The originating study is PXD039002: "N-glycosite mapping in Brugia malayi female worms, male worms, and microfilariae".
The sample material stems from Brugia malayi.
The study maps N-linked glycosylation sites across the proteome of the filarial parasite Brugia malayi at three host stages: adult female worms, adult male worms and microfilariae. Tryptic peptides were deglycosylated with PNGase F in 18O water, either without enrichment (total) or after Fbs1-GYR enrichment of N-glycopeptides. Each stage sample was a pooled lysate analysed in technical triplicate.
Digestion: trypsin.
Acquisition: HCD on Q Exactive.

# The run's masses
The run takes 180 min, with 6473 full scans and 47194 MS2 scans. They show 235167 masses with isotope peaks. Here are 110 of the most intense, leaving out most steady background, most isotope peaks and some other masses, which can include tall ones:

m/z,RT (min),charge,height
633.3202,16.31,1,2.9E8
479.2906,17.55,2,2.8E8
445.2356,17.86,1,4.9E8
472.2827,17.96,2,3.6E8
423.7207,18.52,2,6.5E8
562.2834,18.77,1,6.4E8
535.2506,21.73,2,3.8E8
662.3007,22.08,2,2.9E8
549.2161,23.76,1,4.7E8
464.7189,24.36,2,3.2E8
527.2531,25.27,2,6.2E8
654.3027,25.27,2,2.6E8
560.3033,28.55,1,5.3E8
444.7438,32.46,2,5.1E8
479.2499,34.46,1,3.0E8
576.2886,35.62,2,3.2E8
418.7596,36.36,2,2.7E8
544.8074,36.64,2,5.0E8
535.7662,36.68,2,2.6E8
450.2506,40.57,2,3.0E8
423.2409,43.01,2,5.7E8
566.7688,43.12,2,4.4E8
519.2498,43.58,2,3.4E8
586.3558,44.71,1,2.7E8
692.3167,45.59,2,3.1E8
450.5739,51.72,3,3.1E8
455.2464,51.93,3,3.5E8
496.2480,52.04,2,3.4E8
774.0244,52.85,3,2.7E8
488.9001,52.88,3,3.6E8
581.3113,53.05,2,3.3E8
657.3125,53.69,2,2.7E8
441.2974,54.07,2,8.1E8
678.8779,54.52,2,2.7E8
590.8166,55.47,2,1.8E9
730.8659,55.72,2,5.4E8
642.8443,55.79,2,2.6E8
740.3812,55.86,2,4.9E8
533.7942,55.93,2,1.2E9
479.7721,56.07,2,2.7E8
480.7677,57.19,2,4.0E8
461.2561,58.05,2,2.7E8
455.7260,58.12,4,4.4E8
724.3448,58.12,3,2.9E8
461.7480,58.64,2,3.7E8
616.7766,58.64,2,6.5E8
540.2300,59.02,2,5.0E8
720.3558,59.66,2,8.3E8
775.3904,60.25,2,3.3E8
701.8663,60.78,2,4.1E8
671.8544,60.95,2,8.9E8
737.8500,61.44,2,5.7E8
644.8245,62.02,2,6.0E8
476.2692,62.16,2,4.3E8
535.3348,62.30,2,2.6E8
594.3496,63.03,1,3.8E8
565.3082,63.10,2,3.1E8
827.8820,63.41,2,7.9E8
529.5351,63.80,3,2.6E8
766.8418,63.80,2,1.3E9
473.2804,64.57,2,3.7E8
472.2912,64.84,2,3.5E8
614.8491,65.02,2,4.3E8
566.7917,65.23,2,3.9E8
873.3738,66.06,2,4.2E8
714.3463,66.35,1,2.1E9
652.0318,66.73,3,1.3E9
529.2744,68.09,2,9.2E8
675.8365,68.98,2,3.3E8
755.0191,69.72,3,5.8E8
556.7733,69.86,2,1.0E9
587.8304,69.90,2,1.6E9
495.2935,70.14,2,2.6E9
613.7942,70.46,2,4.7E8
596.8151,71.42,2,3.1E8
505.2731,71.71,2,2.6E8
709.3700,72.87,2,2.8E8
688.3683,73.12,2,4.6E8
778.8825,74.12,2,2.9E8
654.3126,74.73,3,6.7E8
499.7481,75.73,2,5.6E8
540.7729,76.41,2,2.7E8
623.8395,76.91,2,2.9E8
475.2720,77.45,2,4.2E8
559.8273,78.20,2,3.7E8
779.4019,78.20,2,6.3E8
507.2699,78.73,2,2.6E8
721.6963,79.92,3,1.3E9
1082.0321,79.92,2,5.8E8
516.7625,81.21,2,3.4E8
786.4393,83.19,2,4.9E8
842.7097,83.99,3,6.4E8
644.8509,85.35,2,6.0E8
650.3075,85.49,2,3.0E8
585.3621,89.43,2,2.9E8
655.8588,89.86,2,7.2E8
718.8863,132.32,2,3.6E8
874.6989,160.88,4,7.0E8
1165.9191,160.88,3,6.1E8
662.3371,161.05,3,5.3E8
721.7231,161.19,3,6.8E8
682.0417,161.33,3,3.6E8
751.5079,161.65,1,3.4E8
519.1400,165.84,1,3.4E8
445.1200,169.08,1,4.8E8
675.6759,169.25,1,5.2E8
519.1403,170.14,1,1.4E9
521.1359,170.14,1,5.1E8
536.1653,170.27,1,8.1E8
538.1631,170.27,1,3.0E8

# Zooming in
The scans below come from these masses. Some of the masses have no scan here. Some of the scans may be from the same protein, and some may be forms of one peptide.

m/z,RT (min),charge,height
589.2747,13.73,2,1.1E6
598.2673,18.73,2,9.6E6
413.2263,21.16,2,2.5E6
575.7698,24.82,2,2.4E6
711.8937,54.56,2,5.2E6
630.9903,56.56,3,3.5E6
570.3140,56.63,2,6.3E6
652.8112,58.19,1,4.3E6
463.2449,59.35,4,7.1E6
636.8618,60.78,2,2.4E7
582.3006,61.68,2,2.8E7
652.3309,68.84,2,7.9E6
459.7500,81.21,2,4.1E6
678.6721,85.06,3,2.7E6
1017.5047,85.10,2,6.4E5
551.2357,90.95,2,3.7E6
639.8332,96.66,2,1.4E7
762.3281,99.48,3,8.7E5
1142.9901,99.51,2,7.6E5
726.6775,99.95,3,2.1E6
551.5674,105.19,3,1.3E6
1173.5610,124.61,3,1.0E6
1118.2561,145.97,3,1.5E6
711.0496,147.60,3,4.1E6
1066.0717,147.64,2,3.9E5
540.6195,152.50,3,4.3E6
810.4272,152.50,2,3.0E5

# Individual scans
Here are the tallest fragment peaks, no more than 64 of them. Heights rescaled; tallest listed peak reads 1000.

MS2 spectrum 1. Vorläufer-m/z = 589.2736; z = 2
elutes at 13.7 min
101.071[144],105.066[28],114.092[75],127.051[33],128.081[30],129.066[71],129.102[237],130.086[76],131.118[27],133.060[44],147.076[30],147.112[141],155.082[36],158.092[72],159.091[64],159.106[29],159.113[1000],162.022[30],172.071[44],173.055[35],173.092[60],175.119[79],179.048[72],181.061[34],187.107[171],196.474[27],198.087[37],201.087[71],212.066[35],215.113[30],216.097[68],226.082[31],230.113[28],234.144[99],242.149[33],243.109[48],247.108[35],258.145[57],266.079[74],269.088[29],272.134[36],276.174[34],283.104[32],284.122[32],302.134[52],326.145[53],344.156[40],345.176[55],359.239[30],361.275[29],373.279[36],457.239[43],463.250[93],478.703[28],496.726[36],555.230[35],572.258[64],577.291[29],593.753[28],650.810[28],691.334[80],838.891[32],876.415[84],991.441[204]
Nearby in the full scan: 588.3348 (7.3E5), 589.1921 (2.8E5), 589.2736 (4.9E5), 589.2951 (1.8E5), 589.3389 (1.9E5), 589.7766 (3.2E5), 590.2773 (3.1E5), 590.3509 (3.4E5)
Sequence: SVDGQNNTQSK
P(correct): 0.99
Fragment ions:
a2: 159.113
y1-H2O: 129.102
y9: 991.441
b2: 187.107
Q immonium: 101.071
y1: 147.112
y2: 234.144
y4: 463.250
y8: 876.415
y6: 691.334
y1-NH3: 130.086
NT internal: 216.097
y3-NH3: 345.176
NTQ-H2O internal: 326.145
b3: 302.134
QN internal: 243.109
NTQ internal: 344.156
NT-H2O internal: 198.087
DG internal: 173.055
b3-H2O: 284.122
QN-CO internal: 215.113
y5: 577.291
TQ internal: 230.113

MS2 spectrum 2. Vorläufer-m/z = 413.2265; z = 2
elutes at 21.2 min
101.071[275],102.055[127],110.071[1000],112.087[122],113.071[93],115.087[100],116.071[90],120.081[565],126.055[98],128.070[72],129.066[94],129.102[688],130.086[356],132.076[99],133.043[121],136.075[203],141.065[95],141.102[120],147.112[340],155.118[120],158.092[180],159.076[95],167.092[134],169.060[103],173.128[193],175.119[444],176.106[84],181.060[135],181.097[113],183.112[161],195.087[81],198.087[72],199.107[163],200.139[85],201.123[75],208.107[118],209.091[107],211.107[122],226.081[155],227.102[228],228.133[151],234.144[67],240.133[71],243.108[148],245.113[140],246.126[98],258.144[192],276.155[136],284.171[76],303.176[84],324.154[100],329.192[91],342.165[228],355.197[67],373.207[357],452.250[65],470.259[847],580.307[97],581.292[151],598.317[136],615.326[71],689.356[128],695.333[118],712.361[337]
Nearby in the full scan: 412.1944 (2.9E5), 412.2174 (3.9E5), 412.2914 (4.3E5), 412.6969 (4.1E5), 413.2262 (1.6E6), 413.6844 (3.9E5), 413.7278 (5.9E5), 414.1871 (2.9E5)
Sequence: INQPPEK
P(correct): 0.99
Fragment ions:
y4: 470.259
y1-H2O: 129.102
y3: 373.207
y1-NH3: 130.086
y1: 147.112
y6: 712.361
Q immonium: 101.071
y2-H2O: 258.144
y5-NH3: 581.292
b2: 228.133
y2: 276.155
y5: 598.317
E immonium: 102.055
b2-NH3: 211.107
y6-NH3: 695.333
PPE internal: 324.154
y5-H2O: 580.307
a2: 200.139
y3-H2O: 355.197
y4-H2O: 452.250

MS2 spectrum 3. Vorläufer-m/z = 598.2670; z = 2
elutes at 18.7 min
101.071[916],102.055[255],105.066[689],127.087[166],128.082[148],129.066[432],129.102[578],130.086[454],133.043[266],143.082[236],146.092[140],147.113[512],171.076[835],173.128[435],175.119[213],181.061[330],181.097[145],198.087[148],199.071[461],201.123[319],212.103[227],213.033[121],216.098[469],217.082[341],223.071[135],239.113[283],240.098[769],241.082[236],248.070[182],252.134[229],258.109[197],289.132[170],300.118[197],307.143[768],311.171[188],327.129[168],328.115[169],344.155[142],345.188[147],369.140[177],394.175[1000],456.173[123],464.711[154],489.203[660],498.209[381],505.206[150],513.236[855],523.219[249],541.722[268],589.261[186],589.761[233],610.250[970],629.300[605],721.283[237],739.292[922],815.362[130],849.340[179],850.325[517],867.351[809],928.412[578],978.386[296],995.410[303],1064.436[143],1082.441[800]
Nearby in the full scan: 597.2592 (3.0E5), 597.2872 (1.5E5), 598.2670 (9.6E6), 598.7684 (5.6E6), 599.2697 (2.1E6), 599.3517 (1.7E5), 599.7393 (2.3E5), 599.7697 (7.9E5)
Sequence: ISQQESESC(cam)K
P(correct): 0.99
Fragment ions:
y3: 394.175
y5: 610.250
y6: 739.292
Q immonium: 101.071
y7: 867.351
y9: 1082.441
QE-H2O internal: 240.098
y2: 307.143
y8-H2O 2+: 489.203
y1-H2O: 129.102
y7-NH3: 850.325
y1: 147.113
SQ internal: 216.098
ES-H2O internal: 199.071
y1-NH3: 130.086
a2: 173.128
y8 2+: 498.209
ES internal: 217.082
b2: 201.123
y8: 995.410
y8-NH3: 978.386
y9 2+: 541.722
C(cam) immonium: 133.043
E immonium: 102.055
y4: 523.219
y6-H2O: 721.283
precursor-H2O 2+ isotope: 589.761
QE internal: 258.109
b3-H2O: 311.171
precursor-H2O 2+: 589.261
SC(cam) internal: 248.070
y7-H2O: 849.340
y2-H2O: 289.132
y4-H2O: 505.206
SQ-H2O internal: 198.087
y9-H2O: 1064.436
SQQ internal: 344.155

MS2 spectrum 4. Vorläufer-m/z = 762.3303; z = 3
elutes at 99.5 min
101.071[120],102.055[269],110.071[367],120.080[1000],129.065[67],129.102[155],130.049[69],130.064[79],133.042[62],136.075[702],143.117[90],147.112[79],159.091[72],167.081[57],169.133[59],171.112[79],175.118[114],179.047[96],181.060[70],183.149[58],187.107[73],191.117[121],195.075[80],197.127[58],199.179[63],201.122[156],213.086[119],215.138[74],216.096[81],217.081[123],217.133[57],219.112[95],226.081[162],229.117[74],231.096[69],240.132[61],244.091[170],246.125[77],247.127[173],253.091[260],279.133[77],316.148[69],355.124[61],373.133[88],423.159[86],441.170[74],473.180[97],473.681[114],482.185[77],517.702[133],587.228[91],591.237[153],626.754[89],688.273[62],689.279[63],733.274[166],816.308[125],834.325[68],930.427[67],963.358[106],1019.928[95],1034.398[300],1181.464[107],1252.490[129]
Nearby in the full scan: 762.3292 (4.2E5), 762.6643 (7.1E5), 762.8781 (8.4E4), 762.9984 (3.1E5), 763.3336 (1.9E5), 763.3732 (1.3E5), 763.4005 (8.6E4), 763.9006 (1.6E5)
Sequence: HDSTYETEAFAVTDVENELD
P(correct): 0.90
Fragment ions:
F immonium: 120.080
Y immonium: 136.075
H immonium: 110.071
b9: 1034.398
E immonium: 102.055
b2: 253.091
y2: 247.127
EN internal: 244.091
b6: 733.274
EN-H2O internal: 226.081
VT internal: 201.122
b10 2+: 591.237
b9 2+: 517.702
b11: 1252.490
b7-H2O: 816.308
TD internal: 217.081
AF-CO internal: 191.117
ET-H2O internal: 213.086
b10: 1181.464
b8: 963.358
y4-NH3: 473.180
b18 2+: 1019.928
AF internal: 219.112
AV-CO internal: 143.117
b11 2+: 626.754
ENE internal: 373.133
b4-H2O: 423.159
EN-CO internal: 216.096
AV internal: 171.112
b8 2+: 482.185
b4: 441.170
y2-H2O: 229.117
ET internal: 231.096
VTD internal: 316.148
b7: 834.325
ENE-H2O internal: 355.124

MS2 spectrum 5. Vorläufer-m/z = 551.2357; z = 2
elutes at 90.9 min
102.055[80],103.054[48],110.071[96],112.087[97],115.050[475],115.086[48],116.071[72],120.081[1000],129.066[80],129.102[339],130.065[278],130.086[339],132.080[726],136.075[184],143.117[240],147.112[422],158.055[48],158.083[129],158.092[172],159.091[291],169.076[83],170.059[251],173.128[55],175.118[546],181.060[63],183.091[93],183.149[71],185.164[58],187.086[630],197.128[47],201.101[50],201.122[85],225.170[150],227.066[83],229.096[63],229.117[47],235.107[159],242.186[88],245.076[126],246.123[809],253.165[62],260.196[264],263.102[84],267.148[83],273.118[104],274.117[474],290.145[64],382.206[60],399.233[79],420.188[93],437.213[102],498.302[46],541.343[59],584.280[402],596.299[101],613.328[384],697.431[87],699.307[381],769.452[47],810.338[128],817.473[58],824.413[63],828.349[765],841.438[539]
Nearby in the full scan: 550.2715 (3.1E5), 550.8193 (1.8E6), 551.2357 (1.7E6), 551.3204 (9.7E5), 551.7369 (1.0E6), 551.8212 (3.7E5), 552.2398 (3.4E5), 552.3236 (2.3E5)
Sequence: SWEDFFDR
P(correct): 0.99
Fragment ions:
F immonium: 120.081
a2: 246.123
y6: 828.349
y1: 175.118
b2: 274.117
y4: 584.280
y5: 699.307
W immonium: 159.091
y1-NH3: 158.092
DF-CO internal: 235.107
y6-H2O: 810.338
ED internal: 245.076
y2-NH3: 273.118
y3: 437.213
R-NH3 immonium: 112.087
y3-NH3: 420.188
DF internal: 263.102
ED-H2O internal: 227.066
E immonium: 102.055
y2: 290.145
Probably mixed in: RLEVDIDIK, 2+, precursor 550.82. Ions: y1 147.112, y2 260.196, b3 399.233, b4 498.302, b5 613.328, b7 841.438

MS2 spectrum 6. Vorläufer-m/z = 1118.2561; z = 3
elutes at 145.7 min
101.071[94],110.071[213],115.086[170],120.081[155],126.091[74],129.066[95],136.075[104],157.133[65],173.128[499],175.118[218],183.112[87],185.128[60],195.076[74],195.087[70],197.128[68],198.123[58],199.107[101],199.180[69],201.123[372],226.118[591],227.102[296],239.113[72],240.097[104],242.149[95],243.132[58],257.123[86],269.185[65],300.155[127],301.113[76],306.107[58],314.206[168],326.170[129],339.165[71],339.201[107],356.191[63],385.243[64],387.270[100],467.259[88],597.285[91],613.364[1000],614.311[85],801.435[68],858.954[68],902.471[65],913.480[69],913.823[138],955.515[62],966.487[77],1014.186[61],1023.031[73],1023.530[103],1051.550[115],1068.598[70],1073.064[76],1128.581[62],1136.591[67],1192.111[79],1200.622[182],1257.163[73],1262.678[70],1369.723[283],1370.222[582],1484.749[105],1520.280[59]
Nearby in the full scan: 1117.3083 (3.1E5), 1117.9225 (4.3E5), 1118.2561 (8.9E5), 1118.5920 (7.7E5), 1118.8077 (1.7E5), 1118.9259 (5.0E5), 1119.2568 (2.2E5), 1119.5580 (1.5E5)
Sequence: SLIADNPQIQQVIESNPELGHLLNDPEVIR isolated at M+1
P(correct): 0.90
Fragment ions:
y5: 613.364
PQ internal: 226.118
y24 2+ isotope: 1370.222
a2: 173.128
b2: 201.123
PE internal: 227.102
y24 2+: 1369.723
y1: 175.118
H immonium: 110.071
y21 2+: 1200.622
b3: 314.206
PEV internal: 326.170
IAD internal: 300.155
PQI internal: 339.201
y18 2+ isotope: 1023.530
PE-CO internal: 199.107
y3: 387.270
QI internal: 242.149
Q immonium: 101.071
b6-NH3: 597.285
PQIQ internal: 467.259
b2-H2O: 183.112
QQ internal: 257.123
b6: 614.311
y21-NH3 2+: 1192.111
y17 2+: 966.487
ADN internal: 301.113
y22 2+: 1257.163
y18 2+: 1023.031
GH internal: 195.087
y9: 1068.598
y11: 1262.678
y14 2+: 801.435
y20 2+: 1136.591
IA-CO internal: 157.133
b4: 385.243
QQV internal: 356.191
y8: 955.515
IA internal: 185.128
IE internal: 243.132
PQ-CO internal: 198.123

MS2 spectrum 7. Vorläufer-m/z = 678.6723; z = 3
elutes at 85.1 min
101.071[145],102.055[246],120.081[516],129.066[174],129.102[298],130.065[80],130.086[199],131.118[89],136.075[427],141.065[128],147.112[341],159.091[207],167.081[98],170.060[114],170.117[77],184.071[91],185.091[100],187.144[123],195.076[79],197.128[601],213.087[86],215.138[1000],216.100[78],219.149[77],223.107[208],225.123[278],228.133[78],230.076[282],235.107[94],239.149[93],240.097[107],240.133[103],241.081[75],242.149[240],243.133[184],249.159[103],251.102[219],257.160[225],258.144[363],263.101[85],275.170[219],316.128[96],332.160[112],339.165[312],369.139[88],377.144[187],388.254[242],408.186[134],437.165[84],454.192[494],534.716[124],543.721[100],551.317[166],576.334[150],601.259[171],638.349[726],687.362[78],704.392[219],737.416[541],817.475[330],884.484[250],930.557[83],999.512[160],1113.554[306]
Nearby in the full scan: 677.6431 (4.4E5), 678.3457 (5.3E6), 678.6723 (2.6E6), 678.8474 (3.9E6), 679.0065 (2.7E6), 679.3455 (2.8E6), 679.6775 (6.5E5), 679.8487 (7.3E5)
Sequence: WEEQEAETTLLQNTTLK
P(correct): 0.90
Fragment ions:
y1: 147.112
y7: 817.475
y1-H2O: 129.102
E immonium: 102.055
y6: 704.392
W immonium: 159.091
y1-NH3: 130.086
y5: 576.334
Q immonium: 101.071
b2: 316.128
y8: 930.557
y6-NH3: 687.362

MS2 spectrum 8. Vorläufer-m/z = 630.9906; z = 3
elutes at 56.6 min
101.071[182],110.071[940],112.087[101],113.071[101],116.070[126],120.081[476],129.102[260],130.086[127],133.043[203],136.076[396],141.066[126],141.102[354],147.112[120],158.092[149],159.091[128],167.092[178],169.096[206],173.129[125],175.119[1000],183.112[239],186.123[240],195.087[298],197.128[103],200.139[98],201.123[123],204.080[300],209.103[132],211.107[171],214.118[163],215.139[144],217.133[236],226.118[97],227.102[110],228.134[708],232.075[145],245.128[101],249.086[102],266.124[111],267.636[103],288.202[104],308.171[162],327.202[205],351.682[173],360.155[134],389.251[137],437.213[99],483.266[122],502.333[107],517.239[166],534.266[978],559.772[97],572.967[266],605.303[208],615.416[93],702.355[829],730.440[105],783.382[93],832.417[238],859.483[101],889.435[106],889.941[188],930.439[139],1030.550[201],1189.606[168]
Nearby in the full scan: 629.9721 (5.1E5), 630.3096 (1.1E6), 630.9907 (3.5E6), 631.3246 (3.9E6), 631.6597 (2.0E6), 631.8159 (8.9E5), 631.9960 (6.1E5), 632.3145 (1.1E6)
Sequence: INVLGHAQQGGNPAPFDR
P(correct): 0.99
Fragment ions:
y1: 175.119
y4: 534.266
H immonium: 110.071
y6: 702.355
b2: 228.134
F immonium: 120.081
PA-CO internal: 141.102
GH internal: 195.087
NV-CO internal: 186.123
y16 2+: 832.417
PF-CO internal: 217.133
y5: 605.303
PA internal: 169.096
b3: 327.202
y17 2+ isotope: 889.941
Q immonium: 101.071
GH-CO internal: 167.092
y6 2+: 351.682
b2-NH3: 211.107
b12: 1189.606
y4-NH3: 517.239
NV internal: 214.118
LGH internal: 308.171
y1-NH3: 158.092
y9: 930.439
PFD internal: 360.155
HA internal: 209.103
GHA internal: 266.124
y17 2+: 889.435
y4 2+: 267.636
R-NH3 immonium: 112.087
PF internal: 245.128
y3: 437.213
a2: 200.139

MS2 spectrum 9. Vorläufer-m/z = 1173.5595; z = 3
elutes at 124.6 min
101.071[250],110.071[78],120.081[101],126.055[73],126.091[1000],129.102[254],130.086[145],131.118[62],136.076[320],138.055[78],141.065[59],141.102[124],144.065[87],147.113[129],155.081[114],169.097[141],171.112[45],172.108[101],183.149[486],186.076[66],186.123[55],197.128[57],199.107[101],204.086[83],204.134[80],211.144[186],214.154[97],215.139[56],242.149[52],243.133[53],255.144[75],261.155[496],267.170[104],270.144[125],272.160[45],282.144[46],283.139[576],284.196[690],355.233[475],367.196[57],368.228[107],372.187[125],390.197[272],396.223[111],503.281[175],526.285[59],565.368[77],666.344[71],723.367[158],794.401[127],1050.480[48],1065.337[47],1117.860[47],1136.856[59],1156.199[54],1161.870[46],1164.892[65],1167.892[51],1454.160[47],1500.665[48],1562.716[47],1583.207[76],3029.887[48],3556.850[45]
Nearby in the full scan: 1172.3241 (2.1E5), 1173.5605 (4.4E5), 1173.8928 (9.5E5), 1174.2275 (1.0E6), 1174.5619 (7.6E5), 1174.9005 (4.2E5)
Sequence: no reliable match

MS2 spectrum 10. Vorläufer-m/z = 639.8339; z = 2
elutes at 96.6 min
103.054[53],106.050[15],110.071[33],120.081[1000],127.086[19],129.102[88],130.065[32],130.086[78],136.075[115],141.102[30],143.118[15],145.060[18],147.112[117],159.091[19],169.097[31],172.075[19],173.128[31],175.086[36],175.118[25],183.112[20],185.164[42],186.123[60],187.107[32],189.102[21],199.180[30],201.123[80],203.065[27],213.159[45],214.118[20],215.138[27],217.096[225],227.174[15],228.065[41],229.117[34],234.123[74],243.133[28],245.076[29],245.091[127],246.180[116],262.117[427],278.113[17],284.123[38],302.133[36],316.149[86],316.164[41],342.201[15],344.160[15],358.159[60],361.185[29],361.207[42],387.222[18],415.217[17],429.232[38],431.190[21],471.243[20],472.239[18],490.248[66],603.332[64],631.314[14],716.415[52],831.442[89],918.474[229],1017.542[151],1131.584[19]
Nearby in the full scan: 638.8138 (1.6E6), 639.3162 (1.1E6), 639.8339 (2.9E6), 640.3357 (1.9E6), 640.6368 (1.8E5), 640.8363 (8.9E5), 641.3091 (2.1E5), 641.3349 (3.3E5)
Sequence: FNVSDIIEDVK
P(correct): 0.99
Fragment ions:
F immonium: 120.081
b2: 262.117
y9: 1017.542
b2-NH3: 245.091
y1: 147.112
y2: 246.180
y7: 831.442
y1-H2O: 129.102
SDI internal: 316.149
DI-CO internal: 201.123
y1-NH3: 130.086
a2: 234.123
y4: 490.248
y5: 603.332
NV-CO internal: 186.123
IED internal: 358.159
y6: 716.415
y3: 361.207
VSD-H2O internal: 284.123
SDII internal: 429.232
VSD internal: 302.133
DI internal: 229.117
VS internal: 187.107
VS-H2O internal: 169.097
II-CO internal: 199.180
ED internal: 245.076
b3: 361.185
IE internal: 243.133
SD internal: 203.065
IE-CO internal: 215.138
b4-NH3: 431.190
NV internal: 214.118
DIIE internal: 471.243
y10: 1131.584
y4-H2O: 472.239
VSDI internal: 415.217
II internal: 227.174
DII internal: 342.201
b3-NH3: 344.160
precursor-NH3 2+: 631.314

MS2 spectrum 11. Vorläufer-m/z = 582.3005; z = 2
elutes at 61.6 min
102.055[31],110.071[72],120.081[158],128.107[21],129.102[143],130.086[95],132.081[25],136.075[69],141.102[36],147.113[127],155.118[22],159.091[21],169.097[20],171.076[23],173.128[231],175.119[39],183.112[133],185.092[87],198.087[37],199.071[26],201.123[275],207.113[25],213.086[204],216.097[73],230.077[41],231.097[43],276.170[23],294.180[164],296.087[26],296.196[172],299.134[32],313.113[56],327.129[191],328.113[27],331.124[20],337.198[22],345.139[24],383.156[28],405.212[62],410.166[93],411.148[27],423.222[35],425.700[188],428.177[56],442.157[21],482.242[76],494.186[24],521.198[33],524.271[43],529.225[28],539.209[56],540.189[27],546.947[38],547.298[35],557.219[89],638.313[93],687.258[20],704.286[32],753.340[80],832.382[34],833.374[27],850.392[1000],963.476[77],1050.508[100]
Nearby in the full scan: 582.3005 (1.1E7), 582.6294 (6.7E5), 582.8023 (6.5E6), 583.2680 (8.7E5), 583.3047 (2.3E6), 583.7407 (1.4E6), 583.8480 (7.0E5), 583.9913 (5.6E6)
Sequence: ISIPDNTEFK
P(correct): 0.99
Fragment ions:
y7: 850.392
b2: 201.123
a2: 173.128
PD internal: 213.086
PDN internal: 327.129
y7 2+: 425.700
b3-H2O: 296.196
y2: 294.180
F immonium: 120.081
y1-H2O: 129.102
b2-H2O: 183.112
y1: 147.113
y9: 1050.508
y1-NH3: 130.086
y5: 638.313
PDNTE internal: 557.219
PD-CO internal: 185.092
y6: 753.340
y8: 963.476
y8 2+: 482.242
NT internal: 216.097
y3-H2O: 405.212
DNT-H2O internal: 313.113
PDNT internal: 428.177
TE internal: 231.097
y4: 524.271
DN internal: 230.077
NT-H2O internal: 198.087
y3: 423.222
y7-H2O: 832.382
PDNTEF internal: 704.286
E immonium: 102.055
y7-NH3: 833.374
NTE internal: 345.139
y2-H2O: 276.170
DNT internal: 331.124

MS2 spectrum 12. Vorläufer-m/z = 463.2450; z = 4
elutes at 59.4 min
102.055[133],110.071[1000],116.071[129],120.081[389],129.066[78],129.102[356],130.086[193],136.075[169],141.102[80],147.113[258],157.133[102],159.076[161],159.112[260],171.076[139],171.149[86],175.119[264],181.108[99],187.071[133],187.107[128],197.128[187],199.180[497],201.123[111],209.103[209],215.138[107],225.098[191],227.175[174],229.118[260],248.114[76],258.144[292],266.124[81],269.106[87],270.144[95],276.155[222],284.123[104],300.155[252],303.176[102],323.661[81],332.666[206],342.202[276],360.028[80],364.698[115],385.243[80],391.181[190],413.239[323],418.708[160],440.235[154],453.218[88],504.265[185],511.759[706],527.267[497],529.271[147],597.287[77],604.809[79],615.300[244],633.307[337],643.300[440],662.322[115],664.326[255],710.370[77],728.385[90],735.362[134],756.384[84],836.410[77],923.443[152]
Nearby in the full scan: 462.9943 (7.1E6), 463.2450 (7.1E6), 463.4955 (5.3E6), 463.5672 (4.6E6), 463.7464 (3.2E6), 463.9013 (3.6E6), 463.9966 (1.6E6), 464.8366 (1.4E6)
Sequence: IIDAIDSVVSTAHSHQR isolated at M+1
P(correct): 0.99
Fragment ions:
H immonium: 110.071
y9 2+: 511.759
a2: 199.180
y4: 527.267
b4: 413.239
b3: 342.202
y1: 175.119
ID internal: 229.118
SV-CO internal: 159.112
y5: 664.326
IDA internal: 300.155
AH internal: 209.103
y5 2+: 332.666
HS internal: 225.098
b2: 227.175
DA-CO internal: 159.076
y7 2+: 418.708
y3: 440.235
y8: 923.443
y6: 735.362
DA internal: 187.071
SV internal: 187.107
y12 2+: 662.322
ID-CO internal: 201.123
y2: 303.176
AH-CO internal: 181.108
b7: 728.385
y8-H2O 2+: 453.218
y5-H2O 2+: 323.661
HQ internal: 266.124
a4: 385.243
y11 2+: 604.809
y7: 836.410
b7-H2O: 710.370

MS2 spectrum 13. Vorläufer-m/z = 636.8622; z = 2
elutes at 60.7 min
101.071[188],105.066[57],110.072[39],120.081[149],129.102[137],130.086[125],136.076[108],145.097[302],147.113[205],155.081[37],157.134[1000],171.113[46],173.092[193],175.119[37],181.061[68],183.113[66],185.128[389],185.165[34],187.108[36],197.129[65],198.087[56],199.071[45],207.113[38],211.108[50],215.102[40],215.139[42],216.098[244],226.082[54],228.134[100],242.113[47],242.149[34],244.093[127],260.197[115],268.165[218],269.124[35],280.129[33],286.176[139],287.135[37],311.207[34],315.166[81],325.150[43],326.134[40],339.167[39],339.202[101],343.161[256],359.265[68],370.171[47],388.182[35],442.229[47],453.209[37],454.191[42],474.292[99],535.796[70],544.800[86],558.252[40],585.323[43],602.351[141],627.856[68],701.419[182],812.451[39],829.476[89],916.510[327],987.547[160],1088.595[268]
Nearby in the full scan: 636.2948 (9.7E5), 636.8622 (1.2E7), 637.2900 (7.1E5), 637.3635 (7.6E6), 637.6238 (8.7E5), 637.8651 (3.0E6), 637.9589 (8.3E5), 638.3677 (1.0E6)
Sequence: AITASQVQDVIK
P(correct): 0.99
Fragment ions:
a2: 157.134
b2: 185.128
y8: 916.510
TA-CO internal: 145.097
y10: 1088.595
VQD internal: 343.161
SQ internal: 216.098
b3-H2O: 268.165
y1: 147.113
TA internal: 173.092
Q immonium: 101.071
y6: 701.419
y9: 987.547
y5: 602.351
b3: 286.176
y1-H2O: 129.102
QD internal: 244.093
y1-NH3: 130.086
y2: 260.197
b4-H2O: 339.202
QV internal: 228.134
y4: 474.292
y7: 829.476
y10 2+: 544.800
SQV internal: 315.166
y10-H2O 2+: 535.796
precursor-H2O 2+: 627.856
y3: 359.265
IT-H2O internal: 197.129
SQ-H2O internal: 198.087
VQDV internal: 442.229
y5-NH3: 585.323
IT internal: 215.139
DV internal: 215.102
y7-NH3: 812.451
TA-H2O internal: 155.081
ASQ internal: 287.135
DV-CO internal: 187.108
TASQ internal: 388.182
ASQ-H2O internal: 269.124

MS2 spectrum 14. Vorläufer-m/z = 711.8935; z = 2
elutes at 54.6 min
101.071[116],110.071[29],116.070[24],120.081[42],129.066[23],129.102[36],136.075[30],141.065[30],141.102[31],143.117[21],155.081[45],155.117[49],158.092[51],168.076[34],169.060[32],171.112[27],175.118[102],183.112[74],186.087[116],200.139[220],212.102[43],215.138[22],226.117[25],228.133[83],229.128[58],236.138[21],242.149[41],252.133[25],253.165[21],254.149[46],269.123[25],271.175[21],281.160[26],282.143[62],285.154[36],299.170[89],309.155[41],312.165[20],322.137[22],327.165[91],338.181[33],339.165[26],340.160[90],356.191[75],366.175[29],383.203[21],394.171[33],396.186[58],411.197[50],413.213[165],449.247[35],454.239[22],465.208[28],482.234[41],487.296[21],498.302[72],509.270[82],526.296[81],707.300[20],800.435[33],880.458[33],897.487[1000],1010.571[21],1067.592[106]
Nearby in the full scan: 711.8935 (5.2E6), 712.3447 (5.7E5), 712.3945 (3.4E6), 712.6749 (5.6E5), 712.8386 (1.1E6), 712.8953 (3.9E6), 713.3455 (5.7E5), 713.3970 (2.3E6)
Sequence: NLQGIPGGQAALQR
P(correct): 0.99
Fragment ions:
y9: 897.487
a2: 200.139
b4: 413.213
QG internal: 186.087
Q immonium: 101.071
y11: 1067.592
y1: 175.118
PGGQ internal: 340.160
LQG internal: 299.170
b2: 228.133
b5-NH3: 509.270
b5: 526.296
b3: 356.191
a5: 498.302
b4-NH3: 396.186
y1-NH3: 158.092
PGGQA internal: 411.197
PG internal: 155.081
PGG internal: 212.102
PGGQAA internal: 482.234
LQ internal: 242.149
y9 2+: 449.247
y9-NH3: 880.458
b3-H2O: 338.181
y8: 800.435
GI internal: 171.112
b3-NH3: 339.165
y4: 487.296
GI-CO internal: 143.117
y10: 1010.571

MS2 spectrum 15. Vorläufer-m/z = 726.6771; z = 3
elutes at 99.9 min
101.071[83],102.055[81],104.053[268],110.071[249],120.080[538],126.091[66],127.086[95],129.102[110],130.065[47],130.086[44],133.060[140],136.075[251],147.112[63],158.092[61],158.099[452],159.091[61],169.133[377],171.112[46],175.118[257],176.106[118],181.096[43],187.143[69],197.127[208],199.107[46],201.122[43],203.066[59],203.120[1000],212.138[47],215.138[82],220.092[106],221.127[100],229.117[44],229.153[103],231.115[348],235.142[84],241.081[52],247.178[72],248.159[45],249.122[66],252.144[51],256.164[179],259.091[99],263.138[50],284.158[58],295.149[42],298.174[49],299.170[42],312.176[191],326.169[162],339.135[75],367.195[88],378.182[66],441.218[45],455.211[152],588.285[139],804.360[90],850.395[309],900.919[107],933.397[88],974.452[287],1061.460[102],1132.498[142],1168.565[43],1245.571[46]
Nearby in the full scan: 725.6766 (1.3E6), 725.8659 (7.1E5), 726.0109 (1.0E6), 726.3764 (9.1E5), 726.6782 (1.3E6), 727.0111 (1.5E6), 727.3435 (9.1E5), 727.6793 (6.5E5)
Sequence: MVFTPVEELAQETDFEHR
P(correct): 0.99
Fragment ions:
a2: 203.120
F immonium: 120.080
PV-CO internal: 169.133
b2: 231.115
y14 2+: 850.395
y16 2+: 974.452
M immonium: 104.053
y1: 175.118
H immonium: 110.071
PV internal: 197.127
y2: 312.176
PVE internal: 326.169
PVEE internal: 455.211
y9: 1132.498
y4: 588.285
y15 2+: 900.919
y8: 1061.460
FT-CO internal: 221.127
EE internal: 259.091
y6: 804.360
y7: 933.397
Q immonium: 101.071
E immonium: 102.055
FT internal: 249.122
b3: 378.182
y1-NH3: 158.092
EE-H2O internal: 241.081
TPV internal: 298.174
y10: 1245.571
TP internal: 199.107
TP-CO internal: 171.112
y3: 441.218
VE internal: 229.117
TP-H2O internal: 181.096
VE-CO internal: 201.122
y2-NH3: 295.149

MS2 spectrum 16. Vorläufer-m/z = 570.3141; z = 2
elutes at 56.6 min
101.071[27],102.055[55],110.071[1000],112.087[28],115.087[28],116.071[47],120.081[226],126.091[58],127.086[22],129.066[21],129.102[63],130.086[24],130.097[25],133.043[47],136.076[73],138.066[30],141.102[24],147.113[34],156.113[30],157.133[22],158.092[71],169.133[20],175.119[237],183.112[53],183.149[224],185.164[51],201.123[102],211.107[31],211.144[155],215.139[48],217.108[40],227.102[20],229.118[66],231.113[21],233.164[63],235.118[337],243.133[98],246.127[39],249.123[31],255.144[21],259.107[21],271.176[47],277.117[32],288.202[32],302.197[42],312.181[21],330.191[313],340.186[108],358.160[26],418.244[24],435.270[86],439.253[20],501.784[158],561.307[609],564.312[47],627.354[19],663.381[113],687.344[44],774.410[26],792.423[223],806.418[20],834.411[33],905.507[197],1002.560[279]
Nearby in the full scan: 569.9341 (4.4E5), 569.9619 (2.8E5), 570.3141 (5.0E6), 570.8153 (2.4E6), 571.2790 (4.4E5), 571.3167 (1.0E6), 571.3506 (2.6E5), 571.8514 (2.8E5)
Sequence: HPLEVEFIR
P(correct): 0.99
Fragment ions:
H immonium: 110.071
precursor-H2O 2+: 561.307
b2: 235.118
b3-H2O: 330.191
y8: 1002.560
y1: 175.119
F immonium: 120.081
PL-CO internal: 183.149
y6: 792.423
y7: 905.507
y8 2+: 501.784
PL internal: 211.144
y5: 663.381
PLE internal: 340.186
EV-CO internal: 201.123
LE internal: 243.133
y3: 435.270
y1-NH3: 158.092
EV internal: 229.118
E immonium: 102.055
LE-CO internal: 215.139
y2-NH3: 271.176
y4: 564.312
b6-H2O: 687.344
b2-H2O: 217.108
b7-H2O: 834.411
EF internal: 277.117
y2: 288.202
EF-CO internal: 249.123
EV-H2O internal: 211.107
R-NH3 immonium: 112.087
y6-H2O: 774.410
EVE internal: 358.160
y3-NH3: 418.244
EF-H2O internal: 259.107
PLEV internal: 439.253

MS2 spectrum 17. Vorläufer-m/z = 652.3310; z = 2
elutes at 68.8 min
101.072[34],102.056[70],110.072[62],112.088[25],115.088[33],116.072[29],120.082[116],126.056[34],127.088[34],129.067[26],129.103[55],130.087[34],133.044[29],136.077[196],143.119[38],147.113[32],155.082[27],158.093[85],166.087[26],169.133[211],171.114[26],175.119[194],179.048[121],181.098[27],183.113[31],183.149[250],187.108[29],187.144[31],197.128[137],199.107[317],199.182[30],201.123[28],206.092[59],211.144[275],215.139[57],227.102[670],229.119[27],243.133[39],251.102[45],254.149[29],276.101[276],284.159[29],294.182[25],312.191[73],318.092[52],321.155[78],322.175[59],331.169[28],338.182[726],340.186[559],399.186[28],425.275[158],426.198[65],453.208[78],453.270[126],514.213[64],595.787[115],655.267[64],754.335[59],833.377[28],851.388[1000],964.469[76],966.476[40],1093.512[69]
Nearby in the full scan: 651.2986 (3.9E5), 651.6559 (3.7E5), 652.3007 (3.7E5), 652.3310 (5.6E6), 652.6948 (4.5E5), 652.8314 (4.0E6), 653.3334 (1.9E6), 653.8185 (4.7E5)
Sequence: LPEIPVSDDYR
P(correct): 0.99
Fragment ions:
y7: 851.388
y2: 338.182
PE internal: 227.102
b3: 340.186
PE-CO internal: 199.107
b2: 211.144
a2: 183.149
PV-CO internal: 169.133
Y immonium: 136.077
y1: 175.119
a4: 425.275
PV internal: 197.128
b4: 453.270
y10 2+: 595.787
y1-NH3: 158.093
y2-NH3: 321.155
y3: 453.208
y8: 964.469
a3: 312.191
E immonium: 102.056
y9: 1093.512
y7 2+: 426.198
y5: 655.267
PVSDD internal: 514.213
y6: 754.335
b3-H2O: 322.175
EI-CO internal: 215.139
SDD internal: 318.092
b9: 966.476
EI internal: 243.133
VS internal: 187.108
PVS internal: 284.159
PVSD internal: 399.186
y7-H2O: 833.377
R-NH3 immonium: 112.088

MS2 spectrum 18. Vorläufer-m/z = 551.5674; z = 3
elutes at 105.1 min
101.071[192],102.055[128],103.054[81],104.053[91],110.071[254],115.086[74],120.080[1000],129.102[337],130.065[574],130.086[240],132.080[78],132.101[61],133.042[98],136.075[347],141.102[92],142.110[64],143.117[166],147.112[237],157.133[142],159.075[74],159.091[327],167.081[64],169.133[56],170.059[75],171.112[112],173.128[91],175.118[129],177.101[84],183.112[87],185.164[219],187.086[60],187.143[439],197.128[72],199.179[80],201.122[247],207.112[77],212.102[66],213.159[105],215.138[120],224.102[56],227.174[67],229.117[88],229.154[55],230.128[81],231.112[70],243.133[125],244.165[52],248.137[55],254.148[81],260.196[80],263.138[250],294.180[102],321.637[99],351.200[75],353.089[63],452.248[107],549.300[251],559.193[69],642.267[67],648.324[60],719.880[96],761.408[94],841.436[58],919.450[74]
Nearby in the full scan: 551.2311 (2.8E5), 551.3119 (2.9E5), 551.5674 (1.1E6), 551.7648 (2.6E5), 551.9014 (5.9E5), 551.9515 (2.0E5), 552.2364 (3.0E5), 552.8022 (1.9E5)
Sequence: no peptide assigned

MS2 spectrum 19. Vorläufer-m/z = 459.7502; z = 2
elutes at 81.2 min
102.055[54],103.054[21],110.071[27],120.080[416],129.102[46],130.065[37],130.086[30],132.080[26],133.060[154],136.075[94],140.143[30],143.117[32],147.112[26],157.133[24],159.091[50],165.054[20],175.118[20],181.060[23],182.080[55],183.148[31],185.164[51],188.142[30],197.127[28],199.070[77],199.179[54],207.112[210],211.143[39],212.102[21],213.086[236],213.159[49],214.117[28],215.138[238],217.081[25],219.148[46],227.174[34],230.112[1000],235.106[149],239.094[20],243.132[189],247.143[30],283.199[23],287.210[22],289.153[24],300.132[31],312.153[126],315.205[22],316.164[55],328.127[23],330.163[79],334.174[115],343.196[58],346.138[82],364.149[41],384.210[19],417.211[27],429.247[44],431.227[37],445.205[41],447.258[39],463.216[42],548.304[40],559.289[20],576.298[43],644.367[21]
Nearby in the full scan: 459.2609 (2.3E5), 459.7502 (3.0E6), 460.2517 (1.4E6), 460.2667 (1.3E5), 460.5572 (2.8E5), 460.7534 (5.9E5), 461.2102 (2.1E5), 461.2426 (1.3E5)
Sequence: LESFVLPN
P(correct): 0.95
Fragment ions:
y2: 230.112
F immonium: 120.080
a2: 215.138
y2-NH3: 213.086
SF-CO internal: 207.112
b2: 243.132
y1: 133.060
SF internal: 235.106
b3-H2O: 312.153
SFV internal: 334.174
ESF-H2O internal: 346.138
b3: 330.163
ES-H2O internal: 199.070
y3: 343.196
SFV-H2O internal: 316.164
E immonium: 102.055
VL-CO internal: 185.164
VL internal: 213.159
FV-CO internal: 219.148
b5: 576.298
ESFV internal: 463.216
ESF internal: 364.149
a5: 548.304
SFVL internal: 447.258
LP internal: 211.143
LP-CO internal: 183.148
FV internal: 247.143
ES internal: 217.081
y2-H2O: 212.102

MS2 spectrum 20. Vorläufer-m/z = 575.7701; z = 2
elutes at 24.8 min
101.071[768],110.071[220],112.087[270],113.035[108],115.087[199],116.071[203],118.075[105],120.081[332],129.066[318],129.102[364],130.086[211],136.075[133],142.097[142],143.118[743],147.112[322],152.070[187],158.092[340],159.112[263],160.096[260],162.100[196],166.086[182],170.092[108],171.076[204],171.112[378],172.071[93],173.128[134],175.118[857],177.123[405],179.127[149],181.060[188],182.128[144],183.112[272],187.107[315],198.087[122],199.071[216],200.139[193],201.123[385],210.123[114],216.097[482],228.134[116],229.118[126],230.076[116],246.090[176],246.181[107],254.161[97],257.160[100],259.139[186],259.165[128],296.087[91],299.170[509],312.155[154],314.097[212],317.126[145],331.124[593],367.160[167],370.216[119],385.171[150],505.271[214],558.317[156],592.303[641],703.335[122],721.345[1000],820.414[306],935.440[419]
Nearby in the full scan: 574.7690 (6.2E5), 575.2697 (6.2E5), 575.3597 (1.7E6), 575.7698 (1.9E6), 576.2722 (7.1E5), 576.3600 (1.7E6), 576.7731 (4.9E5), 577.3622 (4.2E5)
Sequence: TNDVESGSSVR
P(correct): 0.99
Fragment ions:
y7: 721.345
y1: 175.118
y6: 592.303
b3: 331.124
b2: 216.097
y9: 935.440
y1-NH3: 158.092
y8: 820.414
R-NH3 immonium: 112.087
b2-NH3: 199.071
y5: 505.271
b3-NH3: 314.097
y7-H2O: 703.335
b2-H2O: 198.087
y2-NH3: 257.160

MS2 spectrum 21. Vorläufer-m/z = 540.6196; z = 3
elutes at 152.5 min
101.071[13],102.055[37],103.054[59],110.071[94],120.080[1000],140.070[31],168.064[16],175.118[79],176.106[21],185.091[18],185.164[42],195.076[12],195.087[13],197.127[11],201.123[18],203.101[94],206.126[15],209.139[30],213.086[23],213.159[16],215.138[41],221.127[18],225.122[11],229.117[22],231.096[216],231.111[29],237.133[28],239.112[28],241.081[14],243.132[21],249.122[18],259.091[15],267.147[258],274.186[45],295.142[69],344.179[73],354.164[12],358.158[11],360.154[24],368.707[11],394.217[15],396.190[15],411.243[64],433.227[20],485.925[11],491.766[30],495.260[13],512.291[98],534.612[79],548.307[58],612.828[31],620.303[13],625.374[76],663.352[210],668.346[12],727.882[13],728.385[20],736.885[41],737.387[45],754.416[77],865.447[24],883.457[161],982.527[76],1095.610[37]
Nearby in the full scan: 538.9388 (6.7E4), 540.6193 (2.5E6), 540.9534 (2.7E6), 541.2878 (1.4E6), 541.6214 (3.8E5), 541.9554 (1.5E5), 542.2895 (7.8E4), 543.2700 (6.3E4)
Sequence: FFTELVEELTHVR
P(correct): 0.99
Fragment ions:
F immonium: 120.080
a2: 267.147
TE internal: 231.096
y11 2+: 663.352
y7: 883.457
y4: 512.291
TE-CO internal: 203.101
H immonium: 110.071
precursor-H2O 3+: 534.612
y1: 175.118
y6: 754.416
y5: 625.374
y8: 982.527
TEL internal: 344.179
b2: 295.142
y3: 411.243
y9 2+: 548.307
b6: 737.387
y2: 274.186
LV-CO internal: 185.164
y12 2+: 736.885
LT internal: 215.138
y9: 1095.610
E immonium: 102.055
y10 2+: 612.828
y8 2+: 491.766
HV-CO internal: 209.139
FT-H2O internal: 231.111
TH internal: 239.112
HV internal: 237.133
y7-H2O: 865.447
TE-H2O internal: 213.086
VE internal: 229.117
EL internal: 243.132
y7-H2O 2+: 433.227
y12-H2O 2+ isotope: 728.385
VE-CO internal: 201.123
FT internal: 249.122
FT-CO internal: 221.127
LV internal: 213.159
y3-NH3: 394.217
b3: 396.190
EE internal: 259.091
y3 2+: 206.126
EE-H2O internal: 241.081
y12-H2O 2+: 727.882
y4-NH3: 495.260
b5-H2O: 620.303
EL-H2O internal: 225.122
LT-H2O internal: 197.127
VEE internal: 358.158
y6-H2O 2+: 368.707

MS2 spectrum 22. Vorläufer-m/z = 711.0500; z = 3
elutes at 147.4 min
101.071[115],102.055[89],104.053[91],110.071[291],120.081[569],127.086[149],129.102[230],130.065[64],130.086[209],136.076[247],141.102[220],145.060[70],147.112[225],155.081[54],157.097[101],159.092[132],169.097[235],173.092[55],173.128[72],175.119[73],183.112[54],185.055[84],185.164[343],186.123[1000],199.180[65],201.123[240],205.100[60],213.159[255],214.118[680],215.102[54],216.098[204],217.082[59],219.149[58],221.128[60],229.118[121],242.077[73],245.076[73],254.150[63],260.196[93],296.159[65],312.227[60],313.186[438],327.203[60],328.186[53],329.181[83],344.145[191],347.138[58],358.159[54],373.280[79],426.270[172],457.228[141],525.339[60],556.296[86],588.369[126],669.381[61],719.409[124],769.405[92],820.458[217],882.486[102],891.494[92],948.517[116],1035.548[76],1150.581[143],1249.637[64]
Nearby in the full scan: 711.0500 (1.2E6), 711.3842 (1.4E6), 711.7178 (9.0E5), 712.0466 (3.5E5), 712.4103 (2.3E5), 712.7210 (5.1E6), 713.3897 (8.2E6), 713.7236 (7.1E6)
Sequence: NVVIVEDIVDSGATMSQLLK
P(correct): 0.99
Fragment ions:
a2: 186.123
b2: 214.118
b3: 313.186
VI-CO internal: 185.164
VI internal: 213.159
VE-CO internal: 201.123
y1-H2O: 129.102
y1: 147.112
y7: 820.458
y1-NH3: 130.086
SQ internal: 216.098
VED internal: 344.145
b4: 426.270
y11: 1150.581
IVED internal: 457.228
y5: 588.369
y6: 719.409
VE internal: 229.118
y9: 948.517
Q immonium: 101.071
b8: 882.486
y2: 260.196
b7: 769.405
y8: 891.494
M immonium: 104.053
E immonium: 102.055
SQL internal: 329.181
y3: 373.280
y10: 1035.548
ED internal: 245.076
SG internal: 145.060
b3-NH3: 296.159
y12: 1249.637
VVI internal: 312.227
b5: 525.339
ED-CO internal: 217.082
MSQ internal: 347.138
AT internal: 173.092
EDI internal: 358.159
AT-H2O internal: 155.081
VD internal: 215.102
DIV internal: 328.186

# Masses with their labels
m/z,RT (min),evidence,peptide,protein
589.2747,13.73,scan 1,SVDGQNNTQSK,GOLD domain-containing protein (A0A4E9FQG6)
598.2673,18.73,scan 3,ISQQESESC(cam)K,ATP-dependent 6-phosphofructokinase (A0A0H5S2N9)
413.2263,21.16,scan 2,INQPPEK,Bm3389 (A0A1I9GCB2)
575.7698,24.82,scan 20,TNDVESGSSVR,GOLD domain-containing protein (A0A4E9FQG6)
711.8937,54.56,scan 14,NLQGIPGGQAALQR,Bm3389 (A0A1I9GCB2)
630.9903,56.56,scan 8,INVLGHAQQGGNPAPFDR,ATP-dependent 6-phosphofructokinase (A0A0H5S2N9)
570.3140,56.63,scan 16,HPLEVEFIR,bma-hprt-1
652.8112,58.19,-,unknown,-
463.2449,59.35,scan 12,IIDAIDSVVSTAHSHQR isolated at M+1,ATP-dependent 6-phosphofructokinase (A0A0H5S2N9)
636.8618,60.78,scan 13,AITASQVQDVIK,ATP-dependent 6-phosphofructokinase (A0A0H5S2N9)
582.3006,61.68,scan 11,ISIPDNTEFK,bma-hprt-1
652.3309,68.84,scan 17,LPEIPVSDDYR,Bma-ced-9.2
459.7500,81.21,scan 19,LESFVLPN,bma-hprt-1
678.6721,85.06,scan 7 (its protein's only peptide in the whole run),WEEQEAETTLLQNTTLK,Bm6905 (A0A0J9XV35) (rests on one peptide)
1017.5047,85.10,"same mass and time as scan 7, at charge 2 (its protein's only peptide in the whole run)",WEEQEAETTLLQNTTLK,Bm6905 (A0A0J9XV35) (rests on one peptide)
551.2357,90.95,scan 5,SWEDFFDR,Bma-ced-9.2
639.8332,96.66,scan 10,FNVSDIIEDVK,ATP-dependent 6-phosphofructokinase (A0A0H5S2N9)
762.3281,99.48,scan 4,HDSTYETEAFAVTDVENELD,ATP-dependent 6-phosphofructokinase (A0A0H5S2N9)
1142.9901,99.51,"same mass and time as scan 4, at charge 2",HDSTYETEAFAVTDVENELD,ATP-dependent 6-phosphofructokinase (A0A0H5S2N9)
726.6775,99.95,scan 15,MVFTPVEELAQETDFEHR,ATP-dependent 6-phosphofructokinase (A0A0H5S2N9)
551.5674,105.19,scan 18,unknown,-
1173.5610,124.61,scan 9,unknown,-
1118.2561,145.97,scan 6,SLIADNPQIQQVIESNPELGHLLNDPEVIR isolated at M+1,Bm3389 (A0A1I9GCB2)
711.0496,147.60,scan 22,NVVIVEDIVDSGATMSQLLK,bma-hprt-1
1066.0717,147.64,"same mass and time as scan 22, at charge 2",NVVIVEDIVDSGATMSQLLK,bma-hprt-1
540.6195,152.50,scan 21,FFTELVEELTHVR,bma-hprt-1
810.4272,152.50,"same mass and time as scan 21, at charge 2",FFTELVEELTHVR,bma-hprt-1

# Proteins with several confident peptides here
- Scans 1 and 20: 2 peptides of GOLD domain-containing protein (Bm17766, A0A4E9FQG6). These scans cover residues 58-68 and 196-206 of its 269 residues.
- Scans 2, 6 and 14: 3 peptides of Bm3389 (Bm3389, A0A1I9GCB2). These scans cover residues 46-52, 149-178 and 203-216 of its 886 residues.
- Scans 3, 4, 8, 10, 12, 13 and 15: 7 peptides of ATP-dependent 6-phosphofructokinase (Bm8557, A0A0H5S2N9). These scans cover residues 214-223, 254-270, 342-353, 673-683, 729-746, 793-810 and 830-849 of its 849 residues.
- Scans 5 and 17: 2 peptides of Apoptosis regulator proteins, Bcl-2 family protein (Bma-ced-9.2, A0A0K0JJQ2). These scans cover residues 53-63 and 172-179 of its 232 residues.
- Scans 11, 16, 19, 21 and 22: 5 peptides of Hypoxanthine phosphoribosyltransferase (bma-hprt-1, A0A0H5S2S1). These scans cover residues 10-27, 84-96, 101-109 and 137-156 of its 228 residues.